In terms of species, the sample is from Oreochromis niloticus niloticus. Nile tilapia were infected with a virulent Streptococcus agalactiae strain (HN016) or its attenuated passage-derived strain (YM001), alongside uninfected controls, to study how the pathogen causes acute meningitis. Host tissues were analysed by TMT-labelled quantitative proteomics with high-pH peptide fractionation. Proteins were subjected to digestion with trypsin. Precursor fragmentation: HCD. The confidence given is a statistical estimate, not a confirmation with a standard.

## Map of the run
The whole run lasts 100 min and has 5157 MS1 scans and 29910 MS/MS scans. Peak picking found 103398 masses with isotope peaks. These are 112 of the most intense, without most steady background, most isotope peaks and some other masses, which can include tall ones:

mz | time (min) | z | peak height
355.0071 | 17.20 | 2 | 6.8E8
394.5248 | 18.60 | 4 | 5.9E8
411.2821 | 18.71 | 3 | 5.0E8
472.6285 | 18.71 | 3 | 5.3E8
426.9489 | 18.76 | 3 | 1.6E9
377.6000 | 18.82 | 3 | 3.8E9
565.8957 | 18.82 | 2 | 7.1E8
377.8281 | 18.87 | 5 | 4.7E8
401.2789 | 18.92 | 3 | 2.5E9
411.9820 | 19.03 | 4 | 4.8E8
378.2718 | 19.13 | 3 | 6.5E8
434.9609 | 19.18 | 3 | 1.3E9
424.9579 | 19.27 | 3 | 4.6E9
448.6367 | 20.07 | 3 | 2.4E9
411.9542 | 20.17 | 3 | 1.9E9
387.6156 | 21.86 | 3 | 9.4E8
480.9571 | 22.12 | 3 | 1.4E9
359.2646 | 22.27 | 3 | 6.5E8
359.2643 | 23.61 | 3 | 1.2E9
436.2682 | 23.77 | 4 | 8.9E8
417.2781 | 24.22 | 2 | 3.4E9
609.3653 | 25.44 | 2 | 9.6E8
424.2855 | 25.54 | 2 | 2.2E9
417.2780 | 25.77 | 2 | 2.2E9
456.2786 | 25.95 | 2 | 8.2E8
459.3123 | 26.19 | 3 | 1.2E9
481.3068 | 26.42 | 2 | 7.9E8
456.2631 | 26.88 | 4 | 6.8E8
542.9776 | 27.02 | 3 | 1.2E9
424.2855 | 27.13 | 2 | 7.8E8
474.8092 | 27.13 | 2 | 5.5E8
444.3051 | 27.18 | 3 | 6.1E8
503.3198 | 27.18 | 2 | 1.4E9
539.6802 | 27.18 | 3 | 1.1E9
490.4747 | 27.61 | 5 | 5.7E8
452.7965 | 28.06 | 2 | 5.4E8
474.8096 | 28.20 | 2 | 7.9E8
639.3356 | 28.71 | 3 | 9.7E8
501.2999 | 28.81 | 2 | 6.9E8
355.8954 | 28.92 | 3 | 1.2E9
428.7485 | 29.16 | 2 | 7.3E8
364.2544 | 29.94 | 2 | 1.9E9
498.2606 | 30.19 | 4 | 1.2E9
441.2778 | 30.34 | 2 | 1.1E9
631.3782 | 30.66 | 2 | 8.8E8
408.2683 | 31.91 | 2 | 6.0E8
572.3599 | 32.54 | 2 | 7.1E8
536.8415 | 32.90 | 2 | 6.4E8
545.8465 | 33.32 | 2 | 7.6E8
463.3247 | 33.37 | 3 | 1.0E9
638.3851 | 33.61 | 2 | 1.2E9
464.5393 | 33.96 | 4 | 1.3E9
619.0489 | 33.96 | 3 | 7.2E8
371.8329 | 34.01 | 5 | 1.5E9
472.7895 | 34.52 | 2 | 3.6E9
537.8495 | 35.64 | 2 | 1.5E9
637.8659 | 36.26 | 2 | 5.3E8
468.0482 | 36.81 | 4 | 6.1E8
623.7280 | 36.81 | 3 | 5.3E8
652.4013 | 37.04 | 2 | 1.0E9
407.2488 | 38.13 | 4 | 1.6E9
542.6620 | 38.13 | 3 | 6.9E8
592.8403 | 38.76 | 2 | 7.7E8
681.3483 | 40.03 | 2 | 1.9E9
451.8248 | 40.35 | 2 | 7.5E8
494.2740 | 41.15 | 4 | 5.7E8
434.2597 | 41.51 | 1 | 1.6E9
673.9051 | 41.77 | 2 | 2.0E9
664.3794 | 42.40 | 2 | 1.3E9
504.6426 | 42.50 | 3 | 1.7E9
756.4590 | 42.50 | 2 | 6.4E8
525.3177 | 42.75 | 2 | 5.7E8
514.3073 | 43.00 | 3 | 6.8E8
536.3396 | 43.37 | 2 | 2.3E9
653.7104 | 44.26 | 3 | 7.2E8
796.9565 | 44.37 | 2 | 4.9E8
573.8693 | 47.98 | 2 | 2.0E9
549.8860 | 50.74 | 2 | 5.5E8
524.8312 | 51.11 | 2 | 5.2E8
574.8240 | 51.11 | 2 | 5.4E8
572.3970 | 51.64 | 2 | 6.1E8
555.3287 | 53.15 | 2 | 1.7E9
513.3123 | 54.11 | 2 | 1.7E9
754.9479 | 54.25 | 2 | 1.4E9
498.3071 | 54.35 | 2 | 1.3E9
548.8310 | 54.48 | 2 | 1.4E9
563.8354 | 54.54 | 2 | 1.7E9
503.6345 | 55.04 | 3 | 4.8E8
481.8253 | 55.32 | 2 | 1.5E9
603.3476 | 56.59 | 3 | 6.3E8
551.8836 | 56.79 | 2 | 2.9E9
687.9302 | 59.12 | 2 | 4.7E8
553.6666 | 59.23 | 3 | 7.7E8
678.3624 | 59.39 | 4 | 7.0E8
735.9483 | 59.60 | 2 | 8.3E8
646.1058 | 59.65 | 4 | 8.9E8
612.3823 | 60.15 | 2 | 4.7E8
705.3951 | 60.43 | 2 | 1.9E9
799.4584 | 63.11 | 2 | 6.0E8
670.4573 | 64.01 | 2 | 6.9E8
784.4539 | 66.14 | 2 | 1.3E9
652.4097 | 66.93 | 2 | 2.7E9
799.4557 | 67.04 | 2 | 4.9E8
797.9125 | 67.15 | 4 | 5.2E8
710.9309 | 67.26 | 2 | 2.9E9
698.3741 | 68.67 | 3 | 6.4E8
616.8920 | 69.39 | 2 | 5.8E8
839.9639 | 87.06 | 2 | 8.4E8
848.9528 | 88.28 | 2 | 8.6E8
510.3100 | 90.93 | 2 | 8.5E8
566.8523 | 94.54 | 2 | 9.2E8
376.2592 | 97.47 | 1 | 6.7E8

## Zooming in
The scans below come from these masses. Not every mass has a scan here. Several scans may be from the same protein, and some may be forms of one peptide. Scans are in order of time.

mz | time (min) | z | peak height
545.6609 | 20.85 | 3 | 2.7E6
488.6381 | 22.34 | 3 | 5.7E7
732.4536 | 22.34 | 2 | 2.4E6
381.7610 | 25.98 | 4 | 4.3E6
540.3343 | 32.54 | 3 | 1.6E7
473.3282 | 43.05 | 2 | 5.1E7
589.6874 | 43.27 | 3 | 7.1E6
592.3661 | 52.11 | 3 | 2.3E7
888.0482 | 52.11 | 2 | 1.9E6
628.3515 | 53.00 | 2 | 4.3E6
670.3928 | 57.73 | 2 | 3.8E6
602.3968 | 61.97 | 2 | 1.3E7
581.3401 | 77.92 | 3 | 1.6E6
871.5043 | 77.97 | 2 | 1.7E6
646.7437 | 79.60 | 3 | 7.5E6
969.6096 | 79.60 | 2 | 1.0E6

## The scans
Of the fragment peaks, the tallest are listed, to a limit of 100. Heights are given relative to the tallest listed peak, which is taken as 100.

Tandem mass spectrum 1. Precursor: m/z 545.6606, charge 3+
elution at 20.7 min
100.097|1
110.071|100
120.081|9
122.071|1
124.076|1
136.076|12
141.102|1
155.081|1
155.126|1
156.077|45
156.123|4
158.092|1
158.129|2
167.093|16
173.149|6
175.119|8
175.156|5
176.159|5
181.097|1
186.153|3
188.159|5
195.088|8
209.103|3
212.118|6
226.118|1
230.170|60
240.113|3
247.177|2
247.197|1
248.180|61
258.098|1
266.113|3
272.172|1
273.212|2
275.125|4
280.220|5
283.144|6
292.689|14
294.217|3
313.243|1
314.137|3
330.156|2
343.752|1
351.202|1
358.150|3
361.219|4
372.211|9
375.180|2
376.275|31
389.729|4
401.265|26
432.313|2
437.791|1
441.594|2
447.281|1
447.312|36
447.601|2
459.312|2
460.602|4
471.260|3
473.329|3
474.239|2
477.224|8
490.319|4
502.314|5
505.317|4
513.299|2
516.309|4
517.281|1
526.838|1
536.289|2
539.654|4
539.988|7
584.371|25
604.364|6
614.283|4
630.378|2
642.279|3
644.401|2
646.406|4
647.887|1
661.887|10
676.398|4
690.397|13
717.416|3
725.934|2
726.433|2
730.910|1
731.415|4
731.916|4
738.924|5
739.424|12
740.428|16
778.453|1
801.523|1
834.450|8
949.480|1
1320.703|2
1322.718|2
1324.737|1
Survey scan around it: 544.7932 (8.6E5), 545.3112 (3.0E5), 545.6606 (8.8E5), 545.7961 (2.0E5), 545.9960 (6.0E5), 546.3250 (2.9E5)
Assigned peaks: 230.170 (cleaved tag), 294.217 (b1^2), 343.752 (b2^2), 376.275 (y1), 401.265 (b3^2), 490.319 (y2), 516.309 (b5^2), 539.654 (prec-H2O^3), 539.988 (prec-NH3^3), 604.364 (y3), 801.523 (b3), 834.450 (y5), 949.480 (y6)
ID: [TMT6plex]-K[TMT6plex]VDTENNK[TMT6plex], probability 0.90
Source protein: DNA polymerase epsilon subunit 3 (pole3, A0A669E3J5)

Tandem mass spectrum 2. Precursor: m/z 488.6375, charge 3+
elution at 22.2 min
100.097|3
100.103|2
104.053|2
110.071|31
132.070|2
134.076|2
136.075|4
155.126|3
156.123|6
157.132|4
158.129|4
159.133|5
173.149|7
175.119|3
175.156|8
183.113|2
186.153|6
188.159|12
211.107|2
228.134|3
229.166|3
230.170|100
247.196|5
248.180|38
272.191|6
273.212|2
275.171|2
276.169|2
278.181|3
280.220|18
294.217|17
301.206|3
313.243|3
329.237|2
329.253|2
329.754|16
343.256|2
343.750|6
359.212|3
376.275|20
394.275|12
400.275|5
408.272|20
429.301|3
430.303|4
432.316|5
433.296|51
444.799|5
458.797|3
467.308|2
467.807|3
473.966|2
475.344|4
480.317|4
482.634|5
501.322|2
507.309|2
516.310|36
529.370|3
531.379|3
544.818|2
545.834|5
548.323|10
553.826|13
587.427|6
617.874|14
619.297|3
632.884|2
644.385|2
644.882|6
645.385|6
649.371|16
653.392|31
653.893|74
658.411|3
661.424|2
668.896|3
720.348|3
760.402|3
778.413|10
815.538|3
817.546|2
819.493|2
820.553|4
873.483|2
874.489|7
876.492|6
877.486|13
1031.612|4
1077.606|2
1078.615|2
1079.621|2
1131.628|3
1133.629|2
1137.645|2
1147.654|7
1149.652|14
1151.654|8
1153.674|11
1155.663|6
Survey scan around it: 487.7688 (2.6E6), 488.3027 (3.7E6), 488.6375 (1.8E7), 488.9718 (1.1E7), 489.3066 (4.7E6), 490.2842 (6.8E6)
Assigned peaks: 230.170 (cleaved tag), 294.217 (b1^2), 343.750 (b2^2), 376.275 (y1), 408.272 (b3^2), 433.296 (y2), 458.797 (b4^2), 482.634 (prec-H2O^3), 507.309 (b5-H2O^2), 516.310 (b5^2), 544.818 (b6^2), 548.323 (y3), 587.427 (b1), 649.371 (y4), 760.402 (y5-H2O), 778.413 (y5), 815.538 (b3), 877.486 (y6), 1031.612 (b5)
ID: [TMT6plex]-K[TMT6plex]VETDGK[TMT6plex], probability 0.99
Source protein: Heterogeneous nuclear ribonucleoprotein U (HNRNPU, I3IY99)

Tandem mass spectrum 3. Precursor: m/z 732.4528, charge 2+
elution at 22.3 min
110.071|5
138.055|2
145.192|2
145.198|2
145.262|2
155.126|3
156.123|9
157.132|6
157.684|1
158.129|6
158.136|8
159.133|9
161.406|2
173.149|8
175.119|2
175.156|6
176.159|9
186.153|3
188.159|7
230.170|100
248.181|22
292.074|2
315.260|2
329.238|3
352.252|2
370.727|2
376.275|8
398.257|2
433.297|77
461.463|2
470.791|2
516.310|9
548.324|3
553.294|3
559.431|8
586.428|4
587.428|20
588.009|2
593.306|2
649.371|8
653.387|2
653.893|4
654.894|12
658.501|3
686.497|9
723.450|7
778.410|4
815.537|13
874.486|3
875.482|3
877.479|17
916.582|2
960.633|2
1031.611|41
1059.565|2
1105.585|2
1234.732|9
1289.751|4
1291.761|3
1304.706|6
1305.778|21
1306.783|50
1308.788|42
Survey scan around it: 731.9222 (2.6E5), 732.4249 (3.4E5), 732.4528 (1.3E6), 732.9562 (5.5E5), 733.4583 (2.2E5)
The same neutral mass as scan 2, in a different charge state and at about the same time. The peaks in common include scan 2's b5, b5^2, y1, y2, y3, y4, y5 and y6.
Assigned peaks: 230.170 (cleaved tag), 376.275 (y1), 433.297 (y2), 516.310 (b5^2), 548.324 (y3), 559.431 (a1), 587.428 (b1), 649.371 (y4), 658.501 (a2), 686.497 (b2), 723.450 (prec-H2O^2), 778.410 (y5), 815.537 (b3), 877.479 (y6), 916.582 (b4), 1031.611 (b5)
ID: [TMT6plex]-K[TMT6plex]VETDGK[TMT6plex], probability 0.98
Source protein: Heterogeneous nuclear ribonucleoprotein U (HNRNPU, I3IY99)

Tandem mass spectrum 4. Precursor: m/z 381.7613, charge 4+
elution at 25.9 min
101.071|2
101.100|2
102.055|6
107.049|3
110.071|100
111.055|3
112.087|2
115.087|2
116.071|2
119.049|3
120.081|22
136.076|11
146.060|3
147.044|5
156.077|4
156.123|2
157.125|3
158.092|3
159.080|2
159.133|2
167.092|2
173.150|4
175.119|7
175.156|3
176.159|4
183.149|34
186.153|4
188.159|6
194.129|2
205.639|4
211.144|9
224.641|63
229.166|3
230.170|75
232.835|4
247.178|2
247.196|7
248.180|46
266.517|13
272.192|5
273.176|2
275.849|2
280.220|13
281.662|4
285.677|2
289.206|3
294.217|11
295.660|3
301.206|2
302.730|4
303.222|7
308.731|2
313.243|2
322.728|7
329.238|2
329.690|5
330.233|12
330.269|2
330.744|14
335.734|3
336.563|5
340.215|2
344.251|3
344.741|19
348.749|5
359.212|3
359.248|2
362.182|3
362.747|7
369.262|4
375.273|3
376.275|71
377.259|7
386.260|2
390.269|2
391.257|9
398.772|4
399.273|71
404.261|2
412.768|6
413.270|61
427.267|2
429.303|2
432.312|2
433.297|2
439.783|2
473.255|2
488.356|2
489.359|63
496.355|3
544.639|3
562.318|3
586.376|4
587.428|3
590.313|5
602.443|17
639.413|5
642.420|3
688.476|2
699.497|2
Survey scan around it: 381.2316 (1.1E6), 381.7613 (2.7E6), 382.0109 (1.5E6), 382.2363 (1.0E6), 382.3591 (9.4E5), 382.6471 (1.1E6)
Assigned peaks: 110.071 (imm H), 230.170 (cleaved tag), 275.849 (b3^3), 294.217 (b1^2), 335.734 (b2-H2O^2), 344.741 (b2^2), 359.248 (y1-NH3), 376.275 (y1), 377.259 (prec-H2O^4), 404.261 (b3-H2O^2), 413.270 (b3^2), 489.359 (y2), 587.428 (b1), 602.443 (y3), 688.476 (b2), 699.497 (y4)
ID: [TMT6plex]-K[TMT6plex]THPLLK[TMT6plex], probability 0.95
Source protein: Ryanodine receptor 3 (RYR3, I3JE80)

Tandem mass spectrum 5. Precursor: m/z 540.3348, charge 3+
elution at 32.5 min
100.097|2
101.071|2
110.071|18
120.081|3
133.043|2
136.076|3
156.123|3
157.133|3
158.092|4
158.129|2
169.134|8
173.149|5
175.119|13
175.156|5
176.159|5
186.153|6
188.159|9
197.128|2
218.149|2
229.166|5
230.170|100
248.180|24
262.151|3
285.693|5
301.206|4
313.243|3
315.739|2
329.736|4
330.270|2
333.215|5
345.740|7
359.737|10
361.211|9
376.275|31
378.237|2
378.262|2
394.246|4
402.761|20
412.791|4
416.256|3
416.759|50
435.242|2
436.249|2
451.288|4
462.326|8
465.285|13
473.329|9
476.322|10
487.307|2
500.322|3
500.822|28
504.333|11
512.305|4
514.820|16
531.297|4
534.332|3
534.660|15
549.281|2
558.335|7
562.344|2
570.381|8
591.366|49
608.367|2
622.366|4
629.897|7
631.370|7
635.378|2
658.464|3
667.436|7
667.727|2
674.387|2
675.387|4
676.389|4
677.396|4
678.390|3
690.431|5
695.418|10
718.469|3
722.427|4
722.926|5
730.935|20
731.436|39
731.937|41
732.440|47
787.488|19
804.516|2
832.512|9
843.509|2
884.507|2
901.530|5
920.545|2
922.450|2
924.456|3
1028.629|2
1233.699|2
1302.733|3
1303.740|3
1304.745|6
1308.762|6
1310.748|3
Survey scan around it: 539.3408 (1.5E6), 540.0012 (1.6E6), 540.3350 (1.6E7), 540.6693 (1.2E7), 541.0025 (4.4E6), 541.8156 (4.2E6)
Assigned peaks: 101.071 (imm Q), 230.170 (cleaved tag), 333.215 (a1), 359.737 (b2^2), 361.211 (b1), 376.275 (y1), 394.246 (y5^2), 416.759 (b3^2), 465.285 (b4^2), 487.307 (y2-NH3), 504.333 (y2), 514.820 (b5^2), 534.332 (prec-H2O^3), 534.660 (prec-NH3^3), 558.335 (b6^2), 591.366 (y3), 622.366 (b7^2), 629.897 (y7^2), 690.431 (y4), 718.469 (b2), 787.488 (y5), 804.516 (a3), 832.512 (b3), 884.507 (y6-NH3), 901.530 (y6), 1028.629 (b5)
ID: [TMT6plex]-MK[TMT6plex]NPVSQK[TMT6plex], probability 0.99
Source protein: Ig-like domain-containing protein (A0A669D4L9)

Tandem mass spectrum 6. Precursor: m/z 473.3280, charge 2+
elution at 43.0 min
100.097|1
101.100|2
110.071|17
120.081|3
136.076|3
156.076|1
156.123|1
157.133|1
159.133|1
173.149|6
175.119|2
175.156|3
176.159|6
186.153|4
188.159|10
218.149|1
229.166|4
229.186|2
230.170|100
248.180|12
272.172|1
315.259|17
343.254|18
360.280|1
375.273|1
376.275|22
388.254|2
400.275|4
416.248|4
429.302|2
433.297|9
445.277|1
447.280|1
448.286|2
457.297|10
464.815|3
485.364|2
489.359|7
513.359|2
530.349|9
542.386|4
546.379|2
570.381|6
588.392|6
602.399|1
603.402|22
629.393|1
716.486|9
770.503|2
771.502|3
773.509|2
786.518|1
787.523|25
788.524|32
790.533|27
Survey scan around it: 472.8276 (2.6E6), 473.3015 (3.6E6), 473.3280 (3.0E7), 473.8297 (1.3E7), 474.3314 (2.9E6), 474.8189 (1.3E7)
Assigned peaks: none
ID: not identified

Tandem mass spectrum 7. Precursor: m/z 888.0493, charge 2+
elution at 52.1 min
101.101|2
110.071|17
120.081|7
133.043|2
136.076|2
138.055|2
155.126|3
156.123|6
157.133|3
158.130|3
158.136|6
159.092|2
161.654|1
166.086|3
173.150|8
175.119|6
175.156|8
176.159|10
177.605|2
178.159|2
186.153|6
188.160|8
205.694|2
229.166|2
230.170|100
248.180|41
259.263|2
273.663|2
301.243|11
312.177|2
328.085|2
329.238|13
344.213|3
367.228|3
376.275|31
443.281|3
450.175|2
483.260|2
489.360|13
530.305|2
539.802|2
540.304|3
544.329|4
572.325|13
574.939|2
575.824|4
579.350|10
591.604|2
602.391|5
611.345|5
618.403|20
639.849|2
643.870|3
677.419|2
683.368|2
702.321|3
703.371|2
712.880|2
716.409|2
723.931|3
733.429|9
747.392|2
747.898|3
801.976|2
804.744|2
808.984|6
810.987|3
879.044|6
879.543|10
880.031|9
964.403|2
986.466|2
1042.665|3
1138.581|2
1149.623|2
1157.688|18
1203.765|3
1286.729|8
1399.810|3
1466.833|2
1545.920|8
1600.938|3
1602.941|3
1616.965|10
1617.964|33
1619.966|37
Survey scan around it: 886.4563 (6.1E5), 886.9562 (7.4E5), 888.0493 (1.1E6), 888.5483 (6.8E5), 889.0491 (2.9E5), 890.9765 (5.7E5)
Assigned peaks: 230.170 (cleaved tag), 301.243 (a1), 329.238 (b1), 376.275 (y1), 443.281 (b2), 489.360 (y2), 544.329 (a3), 572.325 (b3), 579.350 (b6^2), 602.391 (y6^2), 618.403 (y3), 643.870 (b7^2), 723.931 (y8^2), 733.429 (y4), 879.044 (prec-H2O^2), 879.543 (prec-H2O^2+i), 1042.665 (b5), 1157.688 (b6), 1203.765 (y6), 1286.729 (b7), 1399.810 (b8)
ID: [TMT6plex]-VNELK[TMT6plex]DELK[TMT6plex], probability 0.99
Source protein: Heterogeneous nuclear ribonucleoprotein U (HNRNPU, I3IY99)

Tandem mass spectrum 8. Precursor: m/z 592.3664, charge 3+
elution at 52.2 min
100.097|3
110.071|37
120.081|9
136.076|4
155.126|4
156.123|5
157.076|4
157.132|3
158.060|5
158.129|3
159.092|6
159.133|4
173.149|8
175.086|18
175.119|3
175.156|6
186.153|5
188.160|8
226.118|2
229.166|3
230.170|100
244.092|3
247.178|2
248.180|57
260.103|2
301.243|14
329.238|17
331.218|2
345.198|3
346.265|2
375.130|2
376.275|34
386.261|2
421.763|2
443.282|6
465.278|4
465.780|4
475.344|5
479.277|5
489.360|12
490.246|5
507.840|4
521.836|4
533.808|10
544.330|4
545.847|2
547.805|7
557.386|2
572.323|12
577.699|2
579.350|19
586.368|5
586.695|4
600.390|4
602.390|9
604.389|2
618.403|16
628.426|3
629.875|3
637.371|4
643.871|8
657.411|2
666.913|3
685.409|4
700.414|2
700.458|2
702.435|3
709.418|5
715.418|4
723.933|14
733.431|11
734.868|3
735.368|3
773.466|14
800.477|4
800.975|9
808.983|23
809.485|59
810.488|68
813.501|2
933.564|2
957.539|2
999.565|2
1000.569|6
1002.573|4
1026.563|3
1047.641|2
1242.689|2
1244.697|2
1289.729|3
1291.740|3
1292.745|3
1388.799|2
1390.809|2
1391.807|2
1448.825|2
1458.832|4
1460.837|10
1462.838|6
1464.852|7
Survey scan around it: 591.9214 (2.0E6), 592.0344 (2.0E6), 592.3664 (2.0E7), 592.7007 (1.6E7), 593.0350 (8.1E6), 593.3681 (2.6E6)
Same neutral mass as scan 7, in a different charge state and at about the same time. Shared peaks include that scan's b6^2, b7^2, y1, y2, y3, y4, y6^2 and y8^2.
Assigned peaks: 230.170 (cleaved tag), 301.243 (a1), 329.238 (b1), 376.275 (y1), 443.282 (b2), 489.360 (y2), 521.836 (b5^2), 544.330 (a3), 545.847 (y5^2), 572.323 (b3), 579.350 (b6^2), 586.368 (prec-H2O^3), 586.695 (prec-NH3^3), 600.390 (y3-H2O), 602.390 (y6^2), 618.403 (y3), 643.871 (b7^2), 657.411 (a4), 666.913 (y7^2), 685.409 (b4), 700.414 (b8^2), 715.418 (y4-H2O), 723.933 (y8^2), 733.431 (y4)
ID: [TMT6plex]-VNELK[TMT6plex]DELK[TMT6plex], probability 0.99
Source protein: Heterogeneous nuclear ribonucleoprotein U (HNRNPU, I3IY99)

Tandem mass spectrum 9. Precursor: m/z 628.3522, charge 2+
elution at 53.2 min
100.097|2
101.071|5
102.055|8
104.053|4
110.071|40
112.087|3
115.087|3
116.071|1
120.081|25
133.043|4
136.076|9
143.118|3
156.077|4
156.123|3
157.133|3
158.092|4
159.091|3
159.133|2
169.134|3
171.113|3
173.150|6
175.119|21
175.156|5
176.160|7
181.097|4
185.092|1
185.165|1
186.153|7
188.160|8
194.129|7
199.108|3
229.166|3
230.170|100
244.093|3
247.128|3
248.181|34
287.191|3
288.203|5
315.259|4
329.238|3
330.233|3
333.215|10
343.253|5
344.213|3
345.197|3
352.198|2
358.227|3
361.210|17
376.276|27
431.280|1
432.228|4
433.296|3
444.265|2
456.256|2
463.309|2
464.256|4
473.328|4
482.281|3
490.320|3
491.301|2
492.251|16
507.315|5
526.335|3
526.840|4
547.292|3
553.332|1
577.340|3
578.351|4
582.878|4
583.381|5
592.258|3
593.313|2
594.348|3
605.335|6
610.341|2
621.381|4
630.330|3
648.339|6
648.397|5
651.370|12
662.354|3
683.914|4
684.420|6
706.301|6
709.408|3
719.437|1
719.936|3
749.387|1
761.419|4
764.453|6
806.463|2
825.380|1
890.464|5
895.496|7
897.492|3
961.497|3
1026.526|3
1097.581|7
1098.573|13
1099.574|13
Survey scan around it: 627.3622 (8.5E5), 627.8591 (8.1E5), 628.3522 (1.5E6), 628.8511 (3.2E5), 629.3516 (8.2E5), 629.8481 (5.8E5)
Assigned peaks: 104.053 (imm M), 230.170 (cleaved tag), 333.215 (a1), 361.210 (b1), 376.276 (y1), 464.256 (a2), 492.251 (b2), 507.315 (y2), 577.340 (a3), 594.348 (y3), 605.335 (b3), 651.370 (y4), 662.354 (b4), 749.387 (b5), 764.453 (y5), 895.496 (y6)
ID: [TMT6plex]-MMIGSMK[TMT6plex], probability 0.99
Source protein: Heterogeneous nuclear ribonucleoprotein U (HNRNPU, I3IY99)

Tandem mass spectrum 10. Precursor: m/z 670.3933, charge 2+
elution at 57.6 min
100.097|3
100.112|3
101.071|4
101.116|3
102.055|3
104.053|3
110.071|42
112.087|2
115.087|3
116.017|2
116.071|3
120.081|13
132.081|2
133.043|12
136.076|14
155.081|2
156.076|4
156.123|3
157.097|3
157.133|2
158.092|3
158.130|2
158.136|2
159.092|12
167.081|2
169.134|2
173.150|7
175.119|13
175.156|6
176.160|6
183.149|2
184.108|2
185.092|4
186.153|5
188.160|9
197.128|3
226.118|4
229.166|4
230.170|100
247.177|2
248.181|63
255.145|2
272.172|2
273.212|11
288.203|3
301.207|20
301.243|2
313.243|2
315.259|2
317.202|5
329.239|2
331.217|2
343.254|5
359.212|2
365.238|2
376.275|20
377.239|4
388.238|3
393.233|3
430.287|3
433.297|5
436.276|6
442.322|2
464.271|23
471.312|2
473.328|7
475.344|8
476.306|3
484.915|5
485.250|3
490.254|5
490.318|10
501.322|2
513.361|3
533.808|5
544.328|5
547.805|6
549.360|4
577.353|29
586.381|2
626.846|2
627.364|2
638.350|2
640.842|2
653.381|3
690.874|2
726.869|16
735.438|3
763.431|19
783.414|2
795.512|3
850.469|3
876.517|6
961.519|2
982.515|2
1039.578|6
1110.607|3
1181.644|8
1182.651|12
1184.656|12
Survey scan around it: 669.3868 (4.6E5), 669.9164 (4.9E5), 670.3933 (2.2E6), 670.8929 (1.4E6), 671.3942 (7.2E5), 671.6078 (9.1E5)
Assigned peaks: 136.076 (imm Y), 159.092 (imm W), 230.170 (cleaved tag), 273.212 (a1), 301.207 (b1), 376.275 (y1), 433.297 (y2), 436.276 (a2), 464.271 (b2), 490.318 (y3), 549.360 (a3), 577.353 (b3), 735.438 (a4), 763.431 (b4), 850.469 (b5), 876.517 (y6), 1039.578 (y7)
ID: [TMT6plex]-AYLWSGGK[TMT6plex], probability 0.85 or [TMT6plex]-YALLC[Carbamidomethyl]NK[TMT6plex], probability 0.10
Source protein: Heterogeneous nuclear ribonucleoprotein U (HNRNPU, I3IY99)

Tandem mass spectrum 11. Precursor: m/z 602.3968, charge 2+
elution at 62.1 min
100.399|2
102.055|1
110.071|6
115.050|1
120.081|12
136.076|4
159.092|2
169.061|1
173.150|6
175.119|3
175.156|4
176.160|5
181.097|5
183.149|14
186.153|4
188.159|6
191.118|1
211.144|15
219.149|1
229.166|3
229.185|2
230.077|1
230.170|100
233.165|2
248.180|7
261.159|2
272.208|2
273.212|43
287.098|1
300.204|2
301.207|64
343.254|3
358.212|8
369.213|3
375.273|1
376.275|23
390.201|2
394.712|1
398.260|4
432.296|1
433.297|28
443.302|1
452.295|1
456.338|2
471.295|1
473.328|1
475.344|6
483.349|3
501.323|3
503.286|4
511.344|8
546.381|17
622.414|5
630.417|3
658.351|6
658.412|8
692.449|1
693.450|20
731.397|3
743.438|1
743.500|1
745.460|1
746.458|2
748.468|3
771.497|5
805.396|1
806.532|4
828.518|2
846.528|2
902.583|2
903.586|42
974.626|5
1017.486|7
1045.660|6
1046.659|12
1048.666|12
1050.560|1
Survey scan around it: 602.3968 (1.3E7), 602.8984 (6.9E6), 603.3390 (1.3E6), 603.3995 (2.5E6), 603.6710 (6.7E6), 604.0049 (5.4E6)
Assigned peaks: 120.081 (imm F), 183.149 (internal PL-CO), 211.144 (internal PL), 230.170 (cleaved tag), 233.165 (internal LF-CO), 261.159 (internal LF), 273.212 (a1), 301.207 (b1), 358.212 (internal PLF), 376.275 (y1), 398.260 (b2), 433.297 (y2), 452.295 (y6^2), 471.295 (internal PLFL), 483.349 (a3), 511.344 (b3), 546.381 (y3), 630.417 (a4), 658.412 (b4), 693.450 (y4), 743.500 (a5), 771.497 (b5), 806.532 (y5), 828.518 (b6), 903.586 (y6)
ID: [TMT6plex]-APLFLGK[TMT6plex], probability 0.99
Source protein: Heterogeneous nuclear ribonucleoprotein U (HNRNPU, I3IY99)

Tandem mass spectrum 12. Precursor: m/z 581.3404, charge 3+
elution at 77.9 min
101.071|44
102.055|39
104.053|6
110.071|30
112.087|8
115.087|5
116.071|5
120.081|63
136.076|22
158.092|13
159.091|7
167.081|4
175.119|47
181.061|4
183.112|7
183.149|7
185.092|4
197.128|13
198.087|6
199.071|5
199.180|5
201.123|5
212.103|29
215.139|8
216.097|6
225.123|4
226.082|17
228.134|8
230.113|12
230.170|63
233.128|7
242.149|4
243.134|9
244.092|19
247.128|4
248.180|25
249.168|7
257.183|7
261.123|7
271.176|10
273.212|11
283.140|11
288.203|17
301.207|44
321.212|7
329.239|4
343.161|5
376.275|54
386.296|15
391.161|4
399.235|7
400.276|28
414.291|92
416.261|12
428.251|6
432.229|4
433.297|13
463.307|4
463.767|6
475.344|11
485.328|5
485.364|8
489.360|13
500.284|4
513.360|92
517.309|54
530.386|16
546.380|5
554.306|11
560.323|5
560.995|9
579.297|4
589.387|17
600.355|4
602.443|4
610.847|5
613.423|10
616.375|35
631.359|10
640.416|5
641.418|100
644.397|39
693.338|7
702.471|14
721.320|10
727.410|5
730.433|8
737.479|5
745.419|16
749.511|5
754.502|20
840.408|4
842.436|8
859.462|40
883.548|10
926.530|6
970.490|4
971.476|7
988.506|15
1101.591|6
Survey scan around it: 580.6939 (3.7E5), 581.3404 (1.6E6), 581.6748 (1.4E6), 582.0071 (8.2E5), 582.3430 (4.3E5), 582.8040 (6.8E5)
Assigned peaks: 101.071 (imm Q), 102.055 (imm E), 112.087 (imm R-NH3), 158.092 (y1-NH3), 175.119 (y1), 183.112 (internal VT-H2O), 201.123 (internal VT), 212.103 (internal TQ-H2O), 215.139 (internal LE-CO), 216.097 (internal EN-CO), 225.123 (internal LE-H2O), 226.082 (internal EN-H2O), 228.134 (internal VQ), 230.113 (internal TQ), 230.170 (cleaved tag), 242.149 (internal QL), 243.134 (internal LE), 244.092 (internal EN), 271.176 (y2-NH3), 273.212 (a1), 288.203 (y2), 301.207 (b1), 343.161 (internal NEV), 386.296 (a2), 399.235 (y3-NH3), 414.291 (b2), 416.261 (y3), 485.364 (a3), 500.284 (y4-NH3), 513.360 (b3), 517.309 (y4), 613.423 (a4), 616.375 (y5), 641.418 (b4), 727.410 (y6-H2O), 737.479 (b5-NH3), 745.419 (y6), 754.502 (b5), 842.436 (y7-NH3), 859.462 (y7), 883.548 (b6), 970.490 (y8-H2O), 971.476 (y8-NH3), 988.506 (y8), 1101.591 (y9)
ID: [TMT6plex]-AIVQLENEVTQLR, probability 0.99
Source protein: Pre-mRNA-splicing factor SPF27 (BCAS2, I3JRW9)

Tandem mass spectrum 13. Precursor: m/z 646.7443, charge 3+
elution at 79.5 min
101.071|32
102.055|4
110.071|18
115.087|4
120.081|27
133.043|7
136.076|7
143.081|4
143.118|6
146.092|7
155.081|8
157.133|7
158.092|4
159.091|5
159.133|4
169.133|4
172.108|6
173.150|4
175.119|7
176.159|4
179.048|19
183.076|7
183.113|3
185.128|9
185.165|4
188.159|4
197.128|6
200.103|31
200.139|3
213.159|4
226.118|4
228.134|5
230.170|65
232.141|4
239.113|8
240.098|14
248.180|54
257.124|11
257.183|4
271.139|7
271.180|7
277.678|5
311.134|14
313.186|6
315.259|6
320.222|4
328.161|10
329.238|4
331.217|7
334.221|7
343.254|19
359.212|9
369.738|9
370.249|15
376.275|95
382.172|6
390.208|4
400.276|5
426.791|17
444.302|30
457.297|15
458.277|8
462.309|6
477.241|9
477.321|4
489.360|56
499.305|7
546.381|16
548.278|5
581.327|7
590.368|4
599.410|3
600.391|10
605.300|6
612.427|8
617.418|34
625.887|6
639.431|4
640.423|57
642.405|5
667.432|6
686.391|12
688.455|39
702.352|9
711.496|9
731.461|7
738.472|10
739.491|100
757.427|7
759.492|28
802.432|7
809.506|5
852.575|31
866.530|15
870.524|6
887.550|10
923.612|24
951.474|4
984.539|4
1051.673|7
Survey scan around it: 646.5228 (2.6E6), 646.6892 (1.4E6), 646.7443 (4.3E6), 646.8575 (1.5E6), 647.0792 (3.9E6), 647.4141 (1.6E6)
Assigned peaks: 101.071 (imm Q), 115.087 (internal AA-CO), 143.081 (internal AA), 157.133 (internal LA-CO), 169.133 (internal PV-CO), 172.108 (internal AQ-CO), 185.128 (internal LA), 185.165 (internal VL-CO), 197.128 (internal PV), 200.103 (internal AQ), 213.159 (internal VL), 230.170 (cleaved tag), 257.124 (internal QQ), 271.139 (internal QAA), 313.186 (internal LAQ), 315.259 (a1), 328.161 (internal AQQ), 343.254 (b1), 376.275 (y1), 444.302 (b2), 489.360 (y2), 599.410 (y3-H2O), 600.391 (y3-NH3), 612.427 (a4), 617.418 (y3), 640.423 (b4), 688.455 (y4), 711.496 (a5), 739.491 (b5), 759.492 (y5), 852.575 (b6), 870.524 (y6-NH3), 887.550 (y6), 923.612 (b7), 1051.673 (b8)
ID: [TMT6plex]-LTPVVLAQQAAQLK[TMT6plex], probability 0.99
Source protein: Dynactin 2 (p50) (DCTN2, A0A669DYM2)

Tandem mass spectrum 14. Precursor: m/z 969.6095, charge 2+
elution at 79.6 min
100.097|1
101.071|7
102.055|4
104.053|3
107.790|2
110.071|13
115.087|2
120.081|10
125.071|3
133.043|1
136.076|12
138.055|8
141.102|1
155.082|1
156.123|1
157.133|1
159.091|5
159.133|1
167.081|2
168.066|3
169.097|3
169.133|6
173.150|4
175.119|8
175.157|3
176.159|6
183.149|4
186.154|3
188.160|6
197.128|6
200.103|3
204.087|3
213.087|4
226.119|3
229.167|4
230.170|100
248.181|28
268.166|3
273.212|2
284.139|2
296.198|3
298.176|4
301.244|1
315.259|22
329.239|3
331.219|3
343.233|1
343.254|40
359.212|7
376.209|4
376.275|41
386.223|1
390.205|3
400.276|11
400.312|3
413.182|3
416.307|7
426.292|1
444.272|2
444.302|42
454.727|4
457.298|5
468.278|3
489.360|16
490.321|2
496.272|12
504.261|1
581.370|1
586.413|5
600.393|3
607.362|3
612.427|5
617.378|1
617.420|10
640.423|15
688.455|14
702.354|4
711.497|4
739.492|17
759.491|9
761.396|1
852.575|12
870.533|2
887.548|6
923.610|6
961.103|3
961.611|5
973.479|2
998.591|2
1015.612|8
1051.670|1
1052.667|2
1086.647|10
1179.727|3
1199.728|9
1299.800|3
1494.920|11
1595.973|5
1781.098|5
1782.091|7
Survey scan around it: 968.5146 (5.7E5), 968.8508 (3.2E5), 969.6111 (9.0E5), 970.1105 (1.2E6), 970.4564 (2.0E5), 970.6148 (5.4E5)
The same neutral mass as scan 13, at another charge and at about the same time. Shared peaks include scan 13's b7, b8, y1, y2, y3, y4, y5 and y6.
Assigned peaks: 101.071 (imm Q), 169.133 (internal PV-CO), 197.128 (internal PV), 200.103 (internal AQ), 230.170 (cleaved tag), 296.198 (internal PVV), 298.176 (internal TPV), 315.259 (a1), 343.254 (b1), 376.275 (y1), 416.307 (a2), 426.292 (b2-H2O), 444.302 (b2), 489.360 (y2), 600.393 (y3-NH3), 612.427 (a4), 617.420 (y3), 640.423 (b4), 688.455 (y4), 711.497 (a5), 739.492 (b5), 759.491 (y5), 852.575 (b6), 887.548 (y6), 923.610 (b7), 961.103 (prec-NH3^2), 961.611 (prec-NH3^2+i), 998.591 (y7-NH3), 1015.612 (y7), 1051.670 (b8), 1052.667 (b8+i), 1086.647 (y8), 1179.727 (b9), 1199.728 (y9), 1494.920 (y12), 1595.973 (y13)
ID: [TMT6plex]-LTPVVLAQQAAQLK[TMT6plex], probability 0.99
Source protein: Dynactin 2 (p50) (DCTN2, A0A669DYM2)

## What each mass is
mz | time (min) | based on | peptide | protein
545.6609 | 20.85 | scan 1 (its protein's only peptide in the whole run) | [TMT6plex]-K[TMT6plex]VDTENNK[TMT6plex] | pole3 (rests on one peptide)
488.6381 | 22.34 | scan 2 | [TMT6plex]-K[TMT6plex]VETDGK[TMT6plex] | HNRNPU
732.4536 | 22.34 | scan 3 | [TMT6plex]-K[TMT6plex]VETDGK[TMT6plex] | HNRNPU
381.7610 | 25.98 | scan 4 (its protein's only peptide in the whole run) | [TMT6plex]-K[TMT6plex]THPLLK[TMT6plex] | RYR3 (rests on one peptide)
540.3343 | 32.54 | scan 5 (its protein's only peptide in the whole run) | [TMT6plex]-MK[TMT6plex]NPVSQK[TMT6plex] | Ig-like domain-containing protein (A0A669D4L9) (rests on one peptide)
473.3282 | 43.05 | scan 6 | no label | -
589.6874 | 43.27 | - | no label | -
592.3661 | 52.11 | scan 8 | [TMT6plex]-VNELK[TMT6plex]DELK[TMT6plex] | HNRNPU
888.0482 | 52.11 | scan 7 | [TMT6plex]-VNELK[TMT6plex]DELK[TMT6plex] | HNRNPU
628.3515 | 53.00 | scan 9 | [TMT6plex]-MMIGSMK[TMT6plex] | HNRNPU
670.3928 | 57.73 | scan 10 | [TMT6plex]-AYLWSGGK[TMT6plex] | HNRNPU
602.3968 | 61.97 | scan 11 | [TMT6plex]-APLFLGK[TMT6plex] | HNRNPU
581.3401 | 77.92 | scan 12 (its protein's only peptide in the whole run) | [TMT6plex]-AIVQLENEVTQLR | BCAS2 (rests on one peptide)
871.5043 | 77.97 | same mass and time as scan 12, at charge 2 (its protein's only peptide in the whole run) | [TMT6plex]-AIVQLENEVTQLR | BCAS2 (rests on one peptide)
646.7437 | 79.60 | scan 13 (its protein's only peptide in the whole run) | [TMT6plex]-LTPVVLAQQAAQLK[TMT6plex] | DCTN2 (rests on one peptide)
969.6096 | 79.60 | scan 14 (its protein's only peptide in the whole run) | [TMT6plex]-LTPVVLAQQAAQLK[TMT6plex] | DCTN2 (rests on one peptide)

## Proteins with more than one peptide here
- Scans 2, 3, 7, 8, 9, 10 and 11: 5 peptides of Heterogeneous nuclear ribonucleoprotein U (HNRNPU, I3IY99). These scans cover residues 11-19, 241-248, 461-467, 483-489 and 544-550 of its 800 residues.